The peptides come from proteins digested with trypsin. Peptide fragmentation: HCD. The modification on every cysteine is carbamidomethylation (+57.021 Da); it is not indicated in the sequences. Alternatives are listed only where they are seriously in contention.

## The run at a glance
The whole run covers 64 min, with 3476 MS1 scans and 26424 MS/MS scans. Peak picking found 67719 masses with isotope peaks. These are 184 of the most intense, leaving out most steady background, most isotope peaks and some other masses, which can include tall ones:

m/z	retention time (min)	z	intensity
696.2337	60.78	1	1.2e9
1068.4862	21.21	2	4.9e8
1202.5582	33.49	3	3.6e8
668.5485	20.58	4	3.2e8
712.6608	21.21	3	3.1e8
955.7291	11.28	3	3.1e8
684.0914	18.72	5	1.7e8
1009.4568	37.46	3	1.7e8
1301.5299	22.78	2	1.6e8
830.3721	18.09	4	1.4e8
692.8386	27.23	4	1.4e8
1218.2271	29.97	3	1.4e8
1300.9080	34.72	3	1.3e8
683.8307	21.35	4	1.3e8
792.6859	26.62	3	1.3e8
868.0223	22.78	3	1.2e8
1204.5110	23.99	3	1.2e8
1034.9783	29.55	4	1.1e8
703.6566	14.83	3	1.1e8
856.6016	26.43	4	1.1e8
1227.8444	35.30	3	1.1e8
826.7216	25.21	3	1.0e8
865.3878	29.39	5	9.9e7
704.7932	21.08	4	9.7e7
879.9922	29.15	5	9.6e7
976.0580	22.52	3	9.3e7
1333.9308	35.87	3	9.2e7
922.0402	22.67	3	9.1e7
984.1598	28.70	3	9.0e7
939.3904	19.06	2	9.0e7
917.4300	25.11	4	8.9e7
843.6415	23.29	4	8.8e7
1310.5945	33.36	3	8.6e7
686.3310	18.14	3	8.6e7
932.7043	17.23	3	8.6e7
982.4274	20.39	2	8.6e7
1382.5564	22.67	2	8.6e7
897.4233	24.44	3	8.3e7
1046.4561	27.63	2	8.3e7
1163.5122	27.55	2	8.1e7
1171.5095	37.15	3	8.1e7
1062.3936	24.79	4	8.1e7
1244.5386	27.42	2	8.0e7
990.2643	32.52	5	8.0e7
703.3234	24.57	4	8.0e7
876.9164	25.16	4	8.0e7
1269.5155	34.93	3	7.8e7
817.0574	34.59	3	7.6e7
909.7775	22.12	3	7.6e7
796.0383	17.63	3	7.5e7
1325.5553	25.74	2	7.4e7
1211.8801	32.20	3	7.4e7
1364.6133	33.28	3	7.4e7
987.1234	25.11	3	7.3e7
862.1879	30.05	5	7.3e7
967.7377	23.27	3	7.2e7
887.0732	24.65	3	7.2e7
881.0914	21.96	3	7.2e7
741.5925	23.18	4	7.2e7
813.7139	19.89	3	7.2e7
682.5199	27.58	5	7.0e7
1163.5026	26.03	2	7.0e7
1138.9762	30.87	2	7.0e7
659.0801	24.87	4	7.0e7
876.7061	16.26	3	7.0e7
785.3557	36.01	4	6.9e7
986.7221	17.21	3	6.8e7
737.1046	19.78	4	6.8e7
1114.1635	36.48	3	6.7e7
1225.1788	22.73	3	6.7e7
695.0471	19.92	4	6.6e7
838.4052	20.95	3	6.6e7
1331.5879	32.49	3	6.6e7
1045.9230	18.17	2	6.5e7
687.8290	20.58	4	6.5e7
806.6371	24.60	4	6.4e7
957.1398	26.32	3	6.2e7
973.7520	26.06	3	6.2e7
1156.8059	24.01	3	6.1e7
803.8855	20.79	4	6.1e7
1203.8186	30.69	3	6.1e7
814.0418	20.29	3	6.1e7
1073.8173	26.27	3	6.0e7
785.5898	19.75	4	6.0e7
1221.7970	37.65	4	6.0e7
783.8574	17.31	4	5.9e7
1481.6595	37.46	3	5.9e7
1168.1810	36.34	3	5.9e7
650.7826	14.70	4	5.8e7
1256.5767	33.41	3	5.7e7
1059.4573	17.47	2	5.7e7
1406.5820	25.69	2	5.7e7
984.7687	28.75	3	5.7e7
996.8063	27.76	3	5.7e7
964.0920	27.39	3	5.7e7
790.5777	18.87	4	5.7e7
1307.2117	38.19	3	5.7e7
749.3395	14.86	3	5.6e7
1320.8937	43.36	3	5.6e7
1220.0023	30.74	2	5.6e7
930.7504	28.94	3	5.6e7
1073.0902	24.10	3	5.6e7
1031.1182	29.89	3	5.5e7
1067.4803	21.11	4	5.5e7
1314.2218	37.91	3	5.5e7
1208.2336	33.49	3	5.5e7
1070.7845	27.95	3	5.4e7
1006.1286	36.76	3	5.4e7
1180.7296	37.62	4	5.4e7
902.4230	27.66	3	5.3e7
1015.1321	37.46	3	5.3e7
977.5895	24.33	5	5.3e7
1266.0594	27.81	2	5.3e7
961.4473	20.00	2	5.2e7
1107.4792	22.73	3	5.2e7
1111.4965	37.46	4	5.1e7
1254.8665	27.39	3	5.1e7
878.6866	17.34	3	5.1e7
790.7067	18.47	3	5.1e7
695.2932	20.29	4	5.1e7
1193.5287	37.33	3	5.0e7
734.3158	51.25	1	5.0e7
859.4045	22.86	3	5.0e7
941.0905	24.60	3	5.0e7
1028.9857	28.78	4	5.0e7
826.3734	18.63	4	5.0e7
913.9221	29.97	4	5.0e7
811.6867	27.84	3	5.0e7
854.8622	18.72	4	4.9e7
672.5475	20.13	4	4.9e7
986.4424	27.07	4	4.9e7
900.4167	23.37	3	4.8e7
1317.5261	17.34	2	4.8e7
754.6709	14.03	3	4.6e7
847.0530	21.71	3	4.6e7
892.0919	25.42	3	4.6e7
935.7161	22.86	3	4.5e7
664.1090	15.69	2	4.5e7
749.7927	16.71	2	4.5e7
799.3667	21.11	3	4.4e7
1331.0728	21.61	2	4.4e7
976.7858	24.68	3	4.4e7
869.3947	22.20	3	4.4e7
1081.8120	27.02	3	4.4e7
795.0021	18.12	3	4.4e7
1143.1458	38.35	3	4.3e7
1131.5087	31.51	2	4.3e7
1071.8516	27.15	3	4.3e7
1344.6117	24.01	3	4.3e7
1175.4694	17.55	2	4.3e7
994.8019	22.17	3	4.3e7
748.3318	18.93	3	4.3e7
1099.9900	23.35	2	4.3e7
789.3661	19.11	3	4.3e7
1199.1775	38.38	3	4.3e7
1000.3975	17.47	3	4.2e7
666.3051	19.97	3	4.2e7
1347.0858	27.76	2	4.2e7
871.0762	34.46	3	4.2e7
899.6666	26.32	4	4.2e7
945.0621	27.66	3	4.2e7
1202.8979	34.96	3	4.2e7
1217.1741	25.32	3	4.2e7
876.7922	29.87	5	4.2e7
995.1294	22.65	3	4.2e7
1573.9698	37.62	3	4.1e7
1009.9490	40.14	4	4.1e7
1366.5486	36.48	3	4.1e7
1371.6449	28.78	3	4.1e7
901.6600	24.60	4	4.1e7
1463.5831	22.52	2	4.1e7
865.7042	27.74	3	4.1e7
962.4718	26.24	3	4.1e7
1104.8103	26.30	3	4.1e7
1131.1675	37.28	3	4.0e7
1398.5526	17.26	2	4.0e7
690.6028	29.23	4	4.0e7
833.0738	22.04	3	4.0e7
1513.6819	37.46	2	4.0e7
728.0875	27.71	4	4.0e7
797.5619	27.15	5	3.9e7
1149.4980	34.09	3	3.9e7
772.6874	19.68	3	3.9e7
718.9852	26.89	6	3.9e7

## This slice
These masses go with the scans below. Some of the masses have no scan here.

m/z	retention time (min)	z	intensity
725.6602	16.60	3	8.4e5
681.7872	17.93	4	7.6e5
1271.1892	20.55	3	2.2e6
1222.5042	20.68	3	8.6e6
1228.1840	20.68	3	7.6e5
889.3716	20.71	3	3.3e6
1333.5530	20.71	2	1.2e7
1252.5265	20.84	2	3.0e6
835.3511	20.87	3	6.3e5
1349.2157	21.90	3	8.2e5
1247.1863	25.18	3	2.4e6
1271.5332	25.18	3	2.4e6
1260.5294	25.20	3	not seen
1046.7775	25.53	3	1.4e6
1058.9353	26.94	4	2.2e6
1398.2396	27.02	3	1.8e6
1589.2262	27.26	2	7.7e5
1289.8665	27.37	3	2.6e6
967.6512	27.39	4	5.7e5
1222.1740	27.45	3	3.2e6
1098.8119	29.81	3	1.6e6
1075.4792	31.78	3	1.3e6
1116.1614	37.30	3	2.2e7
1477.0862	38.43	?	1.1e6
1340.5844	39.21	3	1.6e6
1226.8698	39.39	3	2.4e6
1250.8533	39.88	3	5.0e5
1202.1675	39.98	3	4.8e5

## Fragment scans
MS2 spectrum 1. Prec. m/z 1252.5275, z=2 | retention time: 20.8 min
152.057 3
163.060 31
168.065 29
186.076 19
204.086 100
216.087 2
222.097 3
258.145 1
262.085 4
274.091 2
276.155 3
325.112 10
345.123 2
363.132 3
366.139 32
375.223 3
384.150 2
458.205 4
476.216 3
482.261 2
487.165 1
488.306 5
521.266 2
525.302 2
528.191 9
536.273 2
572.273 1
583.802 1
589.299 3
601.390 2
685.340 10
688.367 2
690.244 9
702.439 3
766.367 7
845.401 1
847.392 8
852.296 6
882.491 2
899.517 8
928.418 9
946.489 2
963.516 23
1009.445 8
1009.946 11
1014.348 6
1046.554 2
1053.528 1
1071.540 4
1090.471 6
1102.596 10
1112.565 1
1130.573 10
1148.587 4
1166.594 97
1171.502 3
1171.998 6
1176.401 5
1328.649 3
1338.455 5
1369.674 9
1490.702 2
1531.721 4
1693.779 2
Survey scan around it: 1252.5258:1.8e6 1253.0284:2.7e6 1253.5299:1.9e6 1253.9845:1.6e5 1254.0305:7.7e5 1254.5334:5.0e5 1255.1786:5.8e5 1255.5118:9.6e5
Candidate peptides:
- N[+1540.5285]M[+15.9949]TLLVEK (confidence 0.90)
Assignments: 276.155 y2, 375.223 y3, 488.306 y4, 601.390 y5, 702.439 y6, 262.085 b2, 363.132 b3, 476.216 b4, 589.299 b5, 688.367 b6, 258.145 y2-H2O, 345.123 b3-H2O, 458.205 b4-H2O, 525.302 b5-CH4SO, 572.273 b5-NH3, 168.065 HexNAc-2H2O oxonium, 186.076 HexNAc-H2O oxonium, 204.086 HexNAc oxonium, 366.139 HexHexNAc oxonium, 482.261 Y0^2+, 528.191 Hex2HexNAc oxonium, 583.802 Y1^2+, 685.340 Y2^2+, 766.367 Y3^2+, 847.392 Y4^2+, 928.418 Y5^2+, 963.516 Y0, 1166.594 Y1, 1369.674 Y2, 1531.721 Y3, 1693.779 Y4

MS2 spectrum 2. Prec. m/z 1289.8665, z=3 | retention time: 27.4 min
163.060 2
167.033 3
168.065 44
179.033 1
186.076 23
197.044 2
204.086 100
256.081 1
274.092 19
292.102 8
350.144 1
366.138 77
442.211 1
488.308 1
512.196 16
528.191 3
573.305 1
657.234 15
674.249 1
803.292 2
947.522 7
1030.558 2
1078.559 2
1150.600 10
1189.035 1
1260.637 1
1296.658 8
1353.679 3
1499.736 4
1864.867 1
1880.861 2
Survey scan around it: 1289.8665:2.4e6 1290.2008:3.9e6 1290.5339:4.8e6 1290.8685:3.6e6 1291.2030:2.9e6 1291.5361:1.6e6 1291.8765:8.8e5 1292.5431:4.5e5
Candidate peptides:
- N[+2919.0419]MTLLVEK as its M+1 isotope (confidence 0.90)
Assignments: 488.308 y4, 573.305 b5, 442.211 b4-H2O, 168.065 HexNAc-2H2O oxonium, 186.076 HexNAc-H2O oxonium, 204.086 HexNAc oxonium, 274.092 NeuAc-H2O oxonium, 292.102 NeuAc oxonium, 366.138 HexHexNAc oxonium, 512.196 HexHexNAcFuc oxonium, 528.191 Hex2HexNAc oxonium, 657.234 HexHexNAcNeuAc oxonium, 947.522 Y0, 1150.600 Y1, 1296.658 Y1+Fuc, 1353.679 Y2, 1499.736 Y2+Fuc

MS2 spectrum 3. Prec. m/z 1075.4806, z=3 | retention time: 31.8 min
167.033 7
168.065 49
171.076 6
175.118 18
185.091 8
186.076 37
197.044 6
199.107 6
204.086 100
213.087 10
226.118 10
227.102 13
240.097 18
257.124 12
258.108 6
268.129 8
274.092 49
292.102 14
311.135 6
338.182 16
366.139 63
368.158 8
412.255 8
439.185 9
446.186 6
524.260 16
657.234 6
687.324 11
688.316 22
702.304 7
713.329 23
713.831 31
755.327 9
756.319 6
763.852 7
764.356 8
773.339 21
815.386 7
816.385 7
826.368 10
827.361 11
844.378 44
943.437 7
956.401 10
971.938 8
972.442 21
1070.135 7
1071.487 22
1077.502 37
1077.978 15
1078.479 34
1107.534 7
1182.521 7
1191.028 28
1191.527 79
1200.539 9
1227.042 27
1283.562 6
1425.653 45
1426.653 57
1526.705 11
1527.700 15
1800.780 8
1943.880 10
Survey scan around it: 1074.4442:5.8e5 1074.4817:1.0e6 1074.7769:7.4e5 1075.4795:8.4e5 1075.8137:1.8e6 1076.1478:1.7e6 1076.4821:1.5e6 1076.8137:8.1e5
Candidate peptides:
- STEQQQAAPEPDPSTMTPQEQQQYWYR (confidence 0.99)
Assignments: 175.118 y1, 338.182 y2, 524.260 y3, 687.324 y4, 815.386 y5, 943.437 y6, 1200.539 y8, 1425.653 y10, 713.329 y10^2+, 1526.705 y11, 763.852 y11^2+, 971.938 y15^2+, 1077.978 y17^2+, 1191.028 y19^2+, 446.186 b4, 702.304 b6, 773.339 b7, 844.378 b8, 1182.521 y8-H2O, 171.076 b2-H2O, 755.327 b7-H2O, 756.319 b7-NH3, 826.368 b8-H2O, 816.385 a8, 439.185 internal PEPD, 713.831 y10^2+ isotope, 764.356 y11^2+ isotope, 1078.479 y17^2+ isotope, 1426.653 y10 isotope, 1527.700 y11 isotope

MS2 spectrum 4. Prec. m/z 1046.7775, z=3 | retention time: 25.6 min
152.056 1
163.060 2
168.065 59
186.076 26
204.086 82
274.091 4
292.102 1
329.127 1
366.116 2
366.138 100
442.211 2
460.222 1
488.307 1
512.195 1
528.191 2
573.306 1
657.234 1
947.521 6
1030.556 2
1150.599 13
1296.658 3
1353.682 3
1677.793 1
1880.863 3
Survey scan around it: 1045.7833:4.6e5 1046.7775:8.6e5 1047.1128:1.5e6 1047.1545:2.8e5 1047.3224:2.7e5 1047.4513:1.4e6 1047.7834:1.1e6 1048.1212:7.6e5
Candidate peptides:
- N[+2188.7775]MTLLVEK as its M+2 isotope (confidence 0.90)
Assignments: 488.307 y4, 460.222 b4, 573.306 b5, 329.127 b3-H2O, 442.211 b4-H2O, 168.065 HexNAc-2H2O oxonium, 186.076 HexNAc-H2O oxonium, 204.086 HexNAc oxonium, 274.091 NeuAc-H2O oxonium, 292.102 NeuAc oxonium, 366.138 HexHexNAc oxonium, 512.195 HexHexNAcFuc oxonium, 528.191 Hex2HexNAc oxonium, 657.234 HexHexNAcNeuAc oxonium, 947.521 Y0, 1150.599 Y1, 1296.658 Y1+Fuc, 1353.682 Y2, 1677.793 Y4

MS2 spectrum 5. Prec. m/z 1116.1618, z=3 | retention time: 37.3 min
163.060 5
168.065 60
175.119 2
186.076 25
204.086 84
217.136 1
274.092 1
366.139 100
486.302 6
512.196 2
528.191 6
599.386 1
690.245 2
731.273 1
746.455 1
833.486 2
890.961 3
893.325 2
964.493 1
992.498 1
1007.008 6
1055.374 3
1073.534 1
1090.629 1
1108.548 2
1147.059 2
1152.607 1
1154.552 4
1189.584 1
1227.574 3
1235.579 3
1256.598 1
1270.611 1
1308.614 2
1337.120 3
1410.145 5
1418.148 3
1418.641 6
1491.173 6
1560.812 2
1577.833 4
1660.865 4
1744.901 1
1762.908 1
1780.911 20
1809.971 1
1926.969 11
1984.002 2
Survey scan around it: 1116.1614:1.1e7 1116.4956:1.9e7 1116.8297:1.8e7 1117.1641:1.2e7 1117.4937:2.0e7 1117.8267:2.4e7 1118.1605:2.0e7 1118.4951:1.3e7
Candidate peptides: unknown

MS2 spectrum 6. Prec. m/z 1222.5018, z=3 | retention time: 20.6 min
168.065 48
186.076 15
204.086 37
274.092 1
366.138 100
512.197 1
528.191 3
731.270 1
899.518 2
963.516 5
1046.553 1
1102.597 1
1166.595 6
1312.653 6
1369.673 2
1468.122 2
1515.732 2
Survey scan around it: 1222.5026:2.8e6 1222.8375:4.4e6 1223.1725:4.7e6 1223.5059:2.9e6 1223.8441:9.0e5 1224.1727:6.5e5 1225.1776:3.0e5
Candidate peptides: no confident match

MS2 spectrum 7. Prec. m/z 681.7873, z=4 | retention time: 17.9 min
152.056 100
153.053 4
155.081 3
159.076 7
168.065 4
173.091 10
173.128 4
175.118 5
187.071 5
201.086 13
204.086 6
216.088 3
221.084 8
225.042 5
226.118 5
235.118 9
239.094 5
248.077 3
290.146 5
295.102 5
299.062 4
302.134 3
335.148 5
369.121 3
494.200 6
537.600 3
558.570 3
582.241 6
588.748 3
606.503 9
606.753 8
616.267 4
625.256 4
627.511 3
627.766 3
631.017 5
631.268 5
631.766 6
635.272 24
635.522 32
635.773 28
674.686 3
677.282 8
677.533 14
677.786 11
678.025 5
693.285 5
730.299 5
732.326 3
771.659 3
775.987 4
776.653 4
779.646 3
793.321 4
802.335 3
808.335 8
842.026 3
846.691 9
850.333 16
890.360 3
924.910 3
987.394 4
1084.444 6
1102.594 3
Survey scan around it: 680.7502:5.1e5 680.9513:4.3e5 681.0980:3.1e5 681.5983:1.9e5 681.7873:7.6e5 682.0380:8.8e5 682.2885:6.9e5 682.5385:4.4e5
Candidate peptides:
- AETPHGAEEECKAETPHGAEEECR (confidence 0.99)
Assignments: 175.118 y1, 335.148 y2, 850.333 y7, 987.394 y8, 494.200 y8^2+, 1084.444 y9, 693.285 y12^2+, 558.570 y14^3+, 730.299 y19^3+, 775.987 y20^3+, 808.335 y21^3+, 606.503 y21^4+, 842.026 y22^3+, 631.766 y22^4+, 201.086 b2, 302.134 b3, 173.091 a2, 677.282 p-H2O^4+, 677.533 p-NH3^4+, 606.753 y21^4+ isotope, 677.786 p-NH3^4+ isotope

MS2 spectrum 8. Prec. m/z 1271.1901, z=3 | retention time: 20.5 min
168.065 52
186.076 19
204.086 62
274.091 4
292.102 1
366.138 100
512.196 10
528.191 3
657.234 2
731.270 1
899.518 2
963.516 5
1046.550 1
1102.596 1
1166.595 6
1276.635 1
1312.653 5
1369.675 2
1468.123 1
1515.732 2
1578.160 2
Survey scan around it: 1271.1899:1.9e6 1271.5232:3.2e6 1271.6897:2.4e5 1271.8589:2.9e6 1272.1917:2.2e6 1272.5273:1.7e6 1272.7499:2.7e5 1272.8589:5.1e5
Candidate peptides: not identified

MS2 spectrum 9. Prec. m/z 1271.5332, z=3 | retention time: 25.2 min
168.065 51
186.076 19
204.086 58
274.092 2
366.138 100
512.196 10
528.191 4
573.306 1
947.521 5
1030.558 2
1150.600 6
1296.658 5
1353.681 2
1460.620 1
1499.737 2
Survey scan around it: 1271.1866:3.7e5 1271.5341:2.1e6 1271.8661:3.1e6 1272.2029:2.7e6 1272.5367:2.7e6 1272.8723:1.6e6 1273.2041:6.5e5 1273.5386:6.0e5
Candidate peptides: not identified

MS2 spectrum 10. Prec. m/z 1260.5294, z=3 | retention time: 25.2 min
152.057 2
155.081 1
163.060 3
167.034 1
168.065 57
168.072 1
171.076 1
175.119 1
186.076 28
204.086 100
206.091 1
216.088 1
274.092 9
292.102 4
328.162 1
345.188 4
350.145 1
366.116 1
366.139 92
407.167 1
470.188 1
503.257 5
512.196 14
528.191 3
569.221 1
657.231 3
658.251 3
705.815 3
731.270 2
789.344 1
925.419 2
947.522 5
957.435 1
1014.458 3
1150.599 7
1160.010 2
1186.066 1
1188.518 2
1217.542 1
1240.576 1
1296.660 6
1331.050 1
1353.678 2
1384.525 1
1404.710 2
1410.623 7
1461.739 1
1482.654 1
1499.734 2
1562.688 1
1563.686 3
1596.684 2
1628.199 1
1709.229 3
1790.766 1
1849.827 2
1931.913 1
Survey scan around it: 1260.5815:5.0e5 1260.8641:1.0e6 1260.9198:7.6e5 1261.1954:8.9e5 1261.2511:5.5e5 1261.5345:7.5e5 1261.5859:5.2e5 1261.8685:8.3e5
Candidate peptides: unidentified

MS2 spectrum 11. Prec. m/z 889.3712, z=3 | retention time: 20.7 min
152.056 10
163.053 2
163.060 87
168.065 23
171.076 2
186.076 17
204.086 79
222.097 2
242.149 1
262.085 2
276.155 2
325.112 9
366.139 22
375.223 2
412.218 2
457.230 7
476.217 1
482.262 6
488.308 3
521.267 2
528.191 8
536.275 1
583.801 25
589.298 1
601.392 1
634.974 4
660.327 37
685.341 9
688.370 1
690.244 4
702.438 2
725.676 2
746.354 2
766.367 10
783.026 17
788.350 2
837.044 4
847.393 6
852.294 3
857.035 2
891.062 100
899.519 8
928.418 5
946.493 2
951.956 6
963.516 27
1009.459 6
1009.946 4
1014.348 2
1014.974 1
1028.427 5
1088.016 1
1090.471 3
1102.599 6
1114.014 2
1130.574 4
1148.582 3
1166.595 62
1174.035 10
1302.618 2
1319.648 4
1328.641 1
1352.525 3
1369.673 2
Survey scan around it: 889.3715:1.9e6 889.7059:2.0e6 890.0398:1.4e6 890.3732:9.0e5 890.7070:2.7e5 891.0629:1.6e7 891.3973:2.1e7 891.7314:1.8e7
Candidate peptides:
- N[+1702.5813]M[+15.9949]TLLVEK (confidence 0.90)
Assignments: 276.155 y2, 375.223 y3, 488.308 y4, 601.392 y5, 702.438 y6, 262.085 b2, 476.217 b4, 589.298 b5, 688.370 b6, 412.218 b4-CH4SO, 168.065 HexNAc-2H2O oxonium, 186.076 HexNAc-H2O oxonium, 204.086 HexNAc oxonium, 366.139 HexHexNAc oxonium, 457.230 Y2^3+, 482.262 Y0^2+, 528.191 Hex2HexNAc oxonium, 583.801 Y1^2+, 685.341 Y2^2+, 766.367 Y3^2+, 847.393 Y4^2+, 928.418 Y5^2+, 963.516 Y0, 1166.595 Y1, 1369.673 Y2

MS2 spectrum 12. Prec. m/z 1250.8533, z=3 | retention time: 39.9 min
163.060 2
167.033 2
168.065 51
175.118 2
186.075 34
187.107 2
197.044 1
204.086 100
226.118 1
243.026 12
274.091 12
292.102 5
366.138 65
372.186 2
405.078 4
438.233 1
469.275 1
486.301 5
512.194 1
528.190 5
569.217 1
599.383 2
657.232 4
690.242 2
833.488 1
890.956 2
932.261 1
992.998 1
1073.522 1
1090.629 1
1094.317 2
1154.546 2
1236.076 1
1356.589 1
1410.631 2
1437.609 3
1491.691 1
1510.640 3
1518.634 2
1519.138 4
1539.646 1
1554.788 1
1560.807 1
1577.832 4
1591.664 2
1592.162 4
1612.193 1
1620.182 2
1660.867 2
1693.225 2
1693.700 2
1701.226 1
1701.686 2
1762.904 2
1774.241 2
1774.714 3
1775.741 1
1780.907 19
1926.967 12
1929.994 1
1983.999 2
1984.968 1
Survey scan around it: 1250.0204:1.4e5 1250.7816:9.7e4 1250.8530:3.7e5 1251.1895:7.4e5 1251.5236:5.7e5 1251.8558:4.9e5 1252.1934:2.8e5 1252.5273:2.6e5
Candidate peptides:
- MIENGSLSFLPTLR carrying about 2173 Da of N-glycan of unsettled composition (confidence 0.90)
Assignments: 175.118 y1, 486.301 y4, 599.383 y5, 833.488 y7, 1090.629 y10, 469.275 y4-NH3, 168.065 HexNAc-2H2O oxonium, 186.075 HexNAc-H2O oxonium, 204.086 HexNAc oxonium, 366.138 HexHexNAc oxonium, 512.194 HexHexNAcFuc oxonium, 528.190 Hex2HexNAc oxonium, 890.956 Y1^2+, 1073.522 Y3^2+, 1154.546 Y4^2+, 1577.832 Y0, 1780.907 Y1, 1926.967 Y1+Fuc, 1983.999 Y2, 372.186 internal NGSL

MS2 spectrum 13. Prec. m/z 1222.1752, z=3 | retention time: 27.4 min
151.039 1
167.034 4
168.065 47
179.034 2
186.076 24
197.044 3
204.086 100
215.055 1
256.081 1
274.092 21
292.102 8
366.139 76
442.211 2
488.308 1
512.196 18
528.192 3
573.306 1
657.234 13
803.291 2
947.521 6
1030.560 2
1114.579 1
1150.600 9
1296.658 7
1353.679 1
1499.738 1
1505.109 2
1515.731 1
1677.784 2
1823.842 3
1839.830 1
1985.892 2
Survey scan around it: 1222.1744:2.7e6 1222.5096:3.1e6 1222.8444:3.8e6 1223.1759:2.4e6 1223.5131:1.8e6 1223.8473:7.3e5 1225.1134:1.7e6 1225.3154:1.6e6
Candidate peptides:
- N[+2715.9626]MTLLVEK as its M+1 isotope (confidence 0.90)
Assignments: 488.308 y4, 573.306 b5, 442.211 b4-H2O, 168.065 HexNAc-2H2O oxonium, 186.076 HexNAc-H2O oxonium, 204.086 HexNAc oxonium, 274.092 NeuAc-H2O oxonium, 292.102 NeuAc oxonium, 366.139 HexHexNAc oxonium, 512.196 HexHexNAcFuc oxonium, 528.192 Hex2HexNAc oxonium, 657.234 HexHexNAcNeuAc oxonium, 947.521 Y0, 1150.600 Y1, 1296.658 Y1+Fuc, 1353.679 Y2, 1499.738 Y2+Fuc, 1515.731 Y3, 1677.784 Y4, 1839.830 Y5

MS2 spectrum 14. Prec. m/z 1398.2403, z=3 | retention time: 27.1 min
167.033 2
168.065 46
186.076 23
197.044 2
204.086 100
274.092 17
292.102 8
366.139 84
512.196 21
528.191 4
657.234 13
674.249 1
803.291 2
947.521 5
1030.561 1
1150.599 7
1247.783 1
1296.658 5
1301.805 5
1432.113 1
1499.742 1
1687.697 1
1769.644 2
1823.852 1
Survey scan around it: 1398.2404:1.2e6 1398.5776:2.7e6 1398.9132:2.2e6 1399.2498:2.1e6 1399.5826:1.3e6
Candidate peptides: unassigned

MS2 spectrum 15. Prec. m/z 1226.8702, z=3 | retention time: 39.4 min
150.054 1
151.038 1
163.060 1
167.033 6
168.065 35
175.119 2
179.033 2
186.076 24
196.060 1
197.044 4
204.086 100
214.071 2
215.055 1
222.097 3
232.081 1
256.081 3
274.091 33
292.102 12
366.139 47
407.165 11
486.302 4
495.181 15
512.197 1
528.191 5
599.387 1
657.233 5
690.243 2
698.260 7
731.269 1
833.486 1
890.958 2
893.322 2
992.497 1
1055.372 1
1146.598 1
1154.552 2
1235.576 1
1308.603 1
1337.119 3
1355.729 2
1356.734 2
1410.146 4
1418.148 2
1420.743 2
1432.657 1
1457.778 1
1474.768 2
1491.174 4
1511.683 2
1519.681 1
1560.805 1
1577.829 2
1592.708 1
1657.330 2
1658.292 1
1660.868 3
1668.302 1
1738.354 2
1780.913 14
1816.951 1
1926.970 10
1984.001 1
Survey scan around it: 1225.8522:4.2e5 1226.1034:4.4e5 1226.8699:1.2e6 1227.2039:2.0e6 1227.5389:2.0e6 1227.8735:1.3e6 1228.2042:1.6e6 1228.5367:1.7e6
Candidate peptides:
- MIEN[+2100.7615]GSLSFLPTLR (confidence 0.90)
Assignments: 175.119 y1, 486.302 y4, 599.387 y5, 833.486 y7, 168.065 HexNAc-2H2O oxonium, 186.076 HexNAc-H2O oxonium, 204.086 HexNAc oxonium, 274.091 NeuAc-H2O oxonium, 292.102 NeuAc oxonium, 366.139 HexHexNAc oxonium, 512.197 HexHexNAcFuc oxonium, 528.191 Hex2HexNAc oxonium, 657.233 HexHexNAcNeuAc oxonium, 890.958 Y1^2+, 992.497 Y2^2+, 1154.552 Y4^2+, 1235.576 Y5^2+, 1577.829 Y0, 1780.913 Y1, 1926.970 Y1+Fuc, 1984.001 Y2

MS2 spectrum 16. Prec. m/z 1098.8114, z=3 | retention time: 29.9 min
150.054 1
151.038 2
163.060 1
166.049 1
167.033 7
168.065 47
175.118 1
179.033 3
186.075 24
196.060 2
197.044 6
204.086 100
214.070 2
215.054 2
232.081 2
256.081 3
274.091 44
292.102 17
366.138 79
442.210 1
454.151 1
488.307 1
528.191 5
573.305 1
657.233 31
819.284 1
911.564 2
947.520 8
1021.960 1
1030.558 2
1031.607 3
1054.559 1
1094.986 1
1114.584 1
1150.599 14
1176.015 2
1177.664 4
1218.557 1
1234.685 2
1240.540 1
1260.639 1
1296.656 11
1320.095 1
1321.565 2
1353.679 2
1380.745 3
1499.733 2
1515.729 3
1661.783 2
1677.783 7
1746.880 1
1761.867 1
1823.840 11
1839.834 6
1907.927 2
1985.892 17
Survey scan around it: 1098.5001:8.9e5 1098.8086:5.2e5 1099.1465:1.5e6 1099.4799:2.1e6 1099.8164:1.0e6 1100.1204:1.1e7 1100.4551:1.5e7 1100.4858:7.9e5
Candidate peptides:
- N[+2344.8674]MTLLVEK as its M+2 isotope (confidence 0.90)
Assignments: 488.307 y4, 573.305 b5, 442.210 b4-H2O, 168.065 HexNAc-2H2O oxonium, 186.075 HexNAc-H2O oxonium, 204.086 HexNAc oxonium, 274.091 NeuAc-H2O oxonium, 292.102 NeuAc oxonium, 366.138 HexHexNAc oxonium, 528.191 Hex2HexNAc oxonium, 657.233 HexHexNAcNeuAc oxonium, 947.520 Y0, 1150.599 Y1, 1296.656 Y1+Fuc, 1353.679 Y2, 1499.733 Y2+Fuc, 1515.729 Y3, 1677.783 Y4, 1839.834 Y5

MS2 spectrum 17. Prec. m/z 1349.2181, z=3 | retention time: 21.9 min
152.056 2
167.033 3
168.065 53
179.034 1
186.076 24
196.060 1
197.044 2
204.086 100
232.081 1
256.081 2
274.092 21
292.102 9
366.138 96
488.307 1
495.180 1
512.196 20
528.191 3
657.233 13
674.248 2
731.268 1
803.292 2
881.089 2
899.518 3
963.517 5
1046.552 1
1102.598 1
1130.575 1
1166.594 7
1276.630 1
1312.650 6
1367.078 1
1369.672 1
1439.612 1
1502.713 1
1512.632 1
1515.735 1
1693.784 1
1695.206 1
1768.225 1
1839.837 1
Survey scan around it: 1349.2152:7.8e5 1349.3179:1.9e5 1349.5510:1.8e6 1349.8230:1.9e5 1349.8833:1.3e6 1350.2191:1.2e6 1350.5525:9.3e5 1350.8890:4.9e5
Candidate peptides: no peptide assigned

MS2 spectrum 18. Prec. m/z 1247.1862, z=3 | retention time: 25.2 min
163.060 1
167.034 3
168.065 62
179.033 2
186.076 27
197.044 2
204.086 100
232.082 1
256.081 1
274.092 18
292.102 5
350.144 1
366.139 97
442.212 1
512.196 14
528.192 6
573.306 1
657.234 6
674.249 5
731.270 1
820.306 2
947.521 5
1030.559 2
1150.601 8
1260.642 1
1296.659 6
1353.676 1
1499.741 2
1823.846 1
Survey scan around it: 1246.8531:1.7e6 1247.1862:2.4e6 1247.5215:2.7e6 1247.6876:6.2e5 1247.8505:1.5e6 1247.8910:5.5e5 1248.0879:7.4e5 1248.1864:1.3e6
Candidate peptides: unknown

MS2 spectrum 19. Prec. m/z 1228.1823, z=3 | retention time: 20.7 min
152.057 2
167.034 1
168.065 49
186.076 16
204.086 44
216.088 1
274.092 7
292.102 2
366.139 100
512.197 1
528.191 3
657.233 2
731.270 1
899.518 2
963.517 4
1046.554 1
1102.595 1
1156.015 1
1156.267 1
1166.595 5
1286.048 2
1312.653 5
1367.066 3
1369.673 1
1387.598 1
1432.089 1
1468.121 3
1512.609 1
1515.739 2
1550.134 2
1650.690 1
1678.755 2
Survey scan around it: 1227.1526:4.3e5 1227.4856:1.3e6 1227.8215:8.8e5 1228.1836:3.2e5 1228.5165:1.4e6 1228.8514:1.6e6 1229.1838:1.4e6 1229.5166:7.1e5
Candidate peptides: none found

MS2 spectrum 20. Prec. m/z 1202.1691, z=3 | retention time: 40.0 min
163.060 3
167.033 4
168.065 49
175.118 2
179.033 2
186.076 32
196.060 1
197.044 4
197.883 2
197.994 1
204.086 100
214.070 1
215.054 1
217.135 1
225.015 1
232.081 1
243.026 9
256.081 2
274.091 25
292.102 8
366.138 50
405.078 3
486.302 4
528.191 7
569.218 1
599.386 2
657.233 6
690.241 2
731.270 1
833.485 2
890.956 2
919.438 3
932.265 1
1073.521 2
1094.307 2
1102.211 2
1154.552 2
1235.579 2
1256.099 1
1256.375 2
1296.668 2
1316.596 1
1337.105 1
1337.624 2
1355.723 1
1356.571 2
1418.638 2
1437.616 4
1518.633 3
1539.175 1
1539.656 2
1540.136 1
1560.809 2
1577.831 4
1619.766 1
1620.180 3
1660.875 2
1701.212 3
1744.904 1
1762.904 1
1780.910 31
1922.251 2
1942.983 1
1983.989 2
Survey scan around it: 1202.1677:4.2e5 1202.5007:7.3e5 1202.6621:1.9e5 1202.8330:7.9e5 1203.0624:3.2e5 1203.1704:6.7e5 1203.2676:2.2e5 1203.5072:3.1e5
Candidate peptides:
- MIENGSLSFLPTLR plus an N-glycan near 2027 Da; its composition is open (confidence 0.90)
Assignments: 175.118 y1, 486.302 y4, 599.386 y5, 833.485 y7, 217.135 a2, 168.065 HexNAc-2H2O oxonium, 186.076 HexNAc-H2O oxonium, 204.086 HexNAc oxonium, 366.138 HexHexNAc oxonium, 528.191 Hex2HexNAc oxonium, 890.956 Y1^2+, 1073.521 Y3^2+, 1154.552 Y4^2+, 1235.579 Y5^2+, 1577.831 Y0, 1780.910 Y1, 1983.989 Y2

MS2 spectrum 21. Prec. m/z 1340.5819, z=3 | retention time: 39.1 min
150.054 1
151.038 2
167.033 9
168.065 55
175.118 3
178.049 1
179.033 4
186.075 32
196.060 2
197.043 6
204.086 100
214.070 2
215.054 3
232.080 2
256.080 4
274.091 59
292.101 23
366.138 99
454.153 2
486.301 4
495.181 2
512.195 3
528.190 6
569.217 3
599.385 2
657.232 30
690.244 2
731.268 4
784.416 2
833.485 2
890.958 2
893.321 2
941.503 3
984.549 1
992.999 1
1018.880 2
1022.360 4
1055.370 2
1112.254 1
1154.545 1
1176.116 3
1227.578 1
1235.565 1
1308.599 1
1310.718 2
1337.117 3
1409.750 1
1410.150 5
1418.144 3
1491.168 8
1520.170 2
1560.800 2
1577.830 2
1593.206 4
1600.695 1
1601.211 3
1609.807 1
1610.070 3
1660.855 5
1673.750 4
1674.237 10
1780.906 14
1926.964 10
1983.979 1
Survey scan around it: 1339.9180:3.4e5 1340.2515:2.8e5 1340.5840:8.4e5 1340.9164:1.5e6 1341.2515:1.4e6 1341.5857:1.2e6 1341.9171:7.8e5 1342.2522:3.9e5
Candidate peptides:
- MIENGSLSFLPTLR plus an N-glycan near 2442 Da; its composition is open (confidence 0.90)
Assignments: 175.118 y1, 486.301 y4, 599.385 y5, 833.485 y7, 168.065 HexNAc-2H2O oxonium, 186.075 HexNAc-H2O oxonium, 204.086 HexNAc oxonium, 366.138 HexHexNAc oxonium, 512.195 HexHexNAcFuc oxonium, 528.190 Hex2HexNAc oxonium, 890.958 Y1^2+, 1154.545 Y4^2+, 1235.565 Y5^2+, 1577.830 Y0, 1780.906 Y1, 1926.964 Y1+Fuc, 1983.979 Y2

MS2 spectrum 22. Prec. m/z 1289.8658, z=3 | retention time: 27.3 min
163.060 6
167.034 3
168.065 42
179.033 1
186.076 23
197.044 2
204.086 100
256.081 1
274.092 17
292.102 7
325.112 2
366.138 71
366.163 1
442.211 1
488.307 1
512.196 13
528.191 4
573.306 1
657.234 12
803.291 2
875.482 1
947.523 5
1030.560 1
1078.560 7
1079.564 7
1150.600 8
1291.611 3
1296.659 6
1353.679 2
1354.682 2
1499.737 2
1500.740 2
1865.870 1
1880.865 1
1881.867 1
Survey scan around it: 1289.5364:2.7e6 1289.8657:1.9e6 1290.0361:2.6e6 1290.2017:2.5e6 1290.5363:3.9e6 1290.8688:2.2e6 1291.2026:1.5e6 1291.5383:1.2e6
Candidate peptides:
- N[+2919.0419]MTLLVEK as its M+1 isotope (confidence 0.90)
Assignments: 488.307 y4, 573.306 b5, 442.211 b4-H2O, 168.065 HexNAc-2H2O oxonium, 186.076 HexNAc-H2O oxonium, 204.086 HexNAc oxonium, 274.092 NeuAc-H2O oxonium, 292.102 NeuAc oxonium, 366.138 HexHexNAc oxonium, 512.196 HexHexNAcFuc oxonium, 528.191 Hex2HexNAc oxonium, 657.234 HexHexNAcNeuAc oxonium, 947.523 Y0, 1150.600 Y1, 1296.659 Y1+Fuc, 1353.679 Y2, 1499.737 Y2+Fuc, 1354.682 Y2 isotope, 1500.740 Y2+Fuc isotope

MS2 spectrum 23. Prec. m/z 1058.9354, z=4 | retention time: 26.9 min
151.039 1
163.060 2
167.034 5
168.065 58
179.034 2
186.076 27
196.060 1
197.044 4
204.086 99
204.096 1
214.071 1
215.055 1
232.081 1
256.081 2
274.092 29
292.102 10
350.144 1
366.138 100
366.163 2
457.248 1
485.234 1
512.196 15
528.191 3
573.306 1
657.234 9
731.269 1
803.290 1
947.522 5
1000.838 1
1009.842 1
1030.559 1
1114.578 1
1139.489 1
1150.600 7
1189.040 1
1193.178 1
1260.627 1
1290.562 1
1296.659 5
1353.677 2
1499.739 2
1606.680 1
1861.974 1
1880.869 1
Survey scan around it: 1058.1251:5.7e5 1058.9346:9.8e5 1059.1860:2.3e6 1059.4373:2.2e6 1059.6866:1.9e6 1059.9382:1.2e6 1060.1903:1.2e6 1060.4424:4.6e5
Candidate peptides: no peptide assigned

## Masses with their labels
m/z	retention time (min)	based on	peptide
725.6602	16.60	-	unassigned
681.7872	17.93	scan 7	AETPHGAEEECKAETPHGAEEECR
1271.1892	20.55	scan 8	unassigned
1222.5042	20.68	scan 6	unassigned
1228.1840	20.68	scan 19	unassigned
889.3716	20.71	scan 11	N[+1702.5813]M[+15.9949]TLLVEK
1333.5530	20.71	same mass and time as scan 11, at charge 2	N[+1702.5813]M[+15.9949]TLLVEK
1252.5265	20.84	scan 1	N[+1540.5285]M[+15.9949]TLLVEK
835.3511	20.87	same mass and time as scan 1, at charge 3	N[+1540.5285]M[+15.9949]TLLVEK
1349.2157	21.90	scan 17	unassigned
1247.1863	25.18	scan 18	unassigned
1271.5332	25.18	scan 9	unassigned
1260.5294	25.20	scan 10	unassigned
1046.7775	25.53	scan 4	N[+2188.7775]MTLLVEK as its M+2 isotope
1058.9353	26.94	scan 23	unassigned
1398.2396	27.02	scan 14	unassigned
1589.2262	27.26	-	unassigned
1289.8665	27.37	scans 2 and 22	N[+2919.0419]MTLLVEK as its M+1 isotope
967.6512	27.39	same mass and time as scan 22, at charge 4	N[+2919.0419]MTLLVEK as its M+1 isotope
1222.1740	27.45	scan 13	N[+2715.9626]MTLLVEK as its M+1 isotope
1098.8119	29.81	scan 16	N[+2344.8674]MTLLVEK as its M+2 isotope
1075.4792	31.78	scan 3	STEQQQAAPEPDPSTMTPQEQQQYWYR
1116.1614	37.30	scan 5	unassigned
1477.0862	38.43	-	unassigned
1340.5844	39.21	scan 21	MIENGSLSFLPTLR carrying about 2442 Da of N-glycan of unsettled composition
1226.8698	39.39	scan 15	MIEN[+2100.7615]GSLSFLPTLR
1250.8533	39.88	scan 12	MIENGSLSFLPTLR with an N-glycan of about 2173 Da, composition not settled
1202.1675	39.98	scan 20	MIENGSLSFLPTLR, glycosylated (about 2027 Da of glycan, composition uncertain)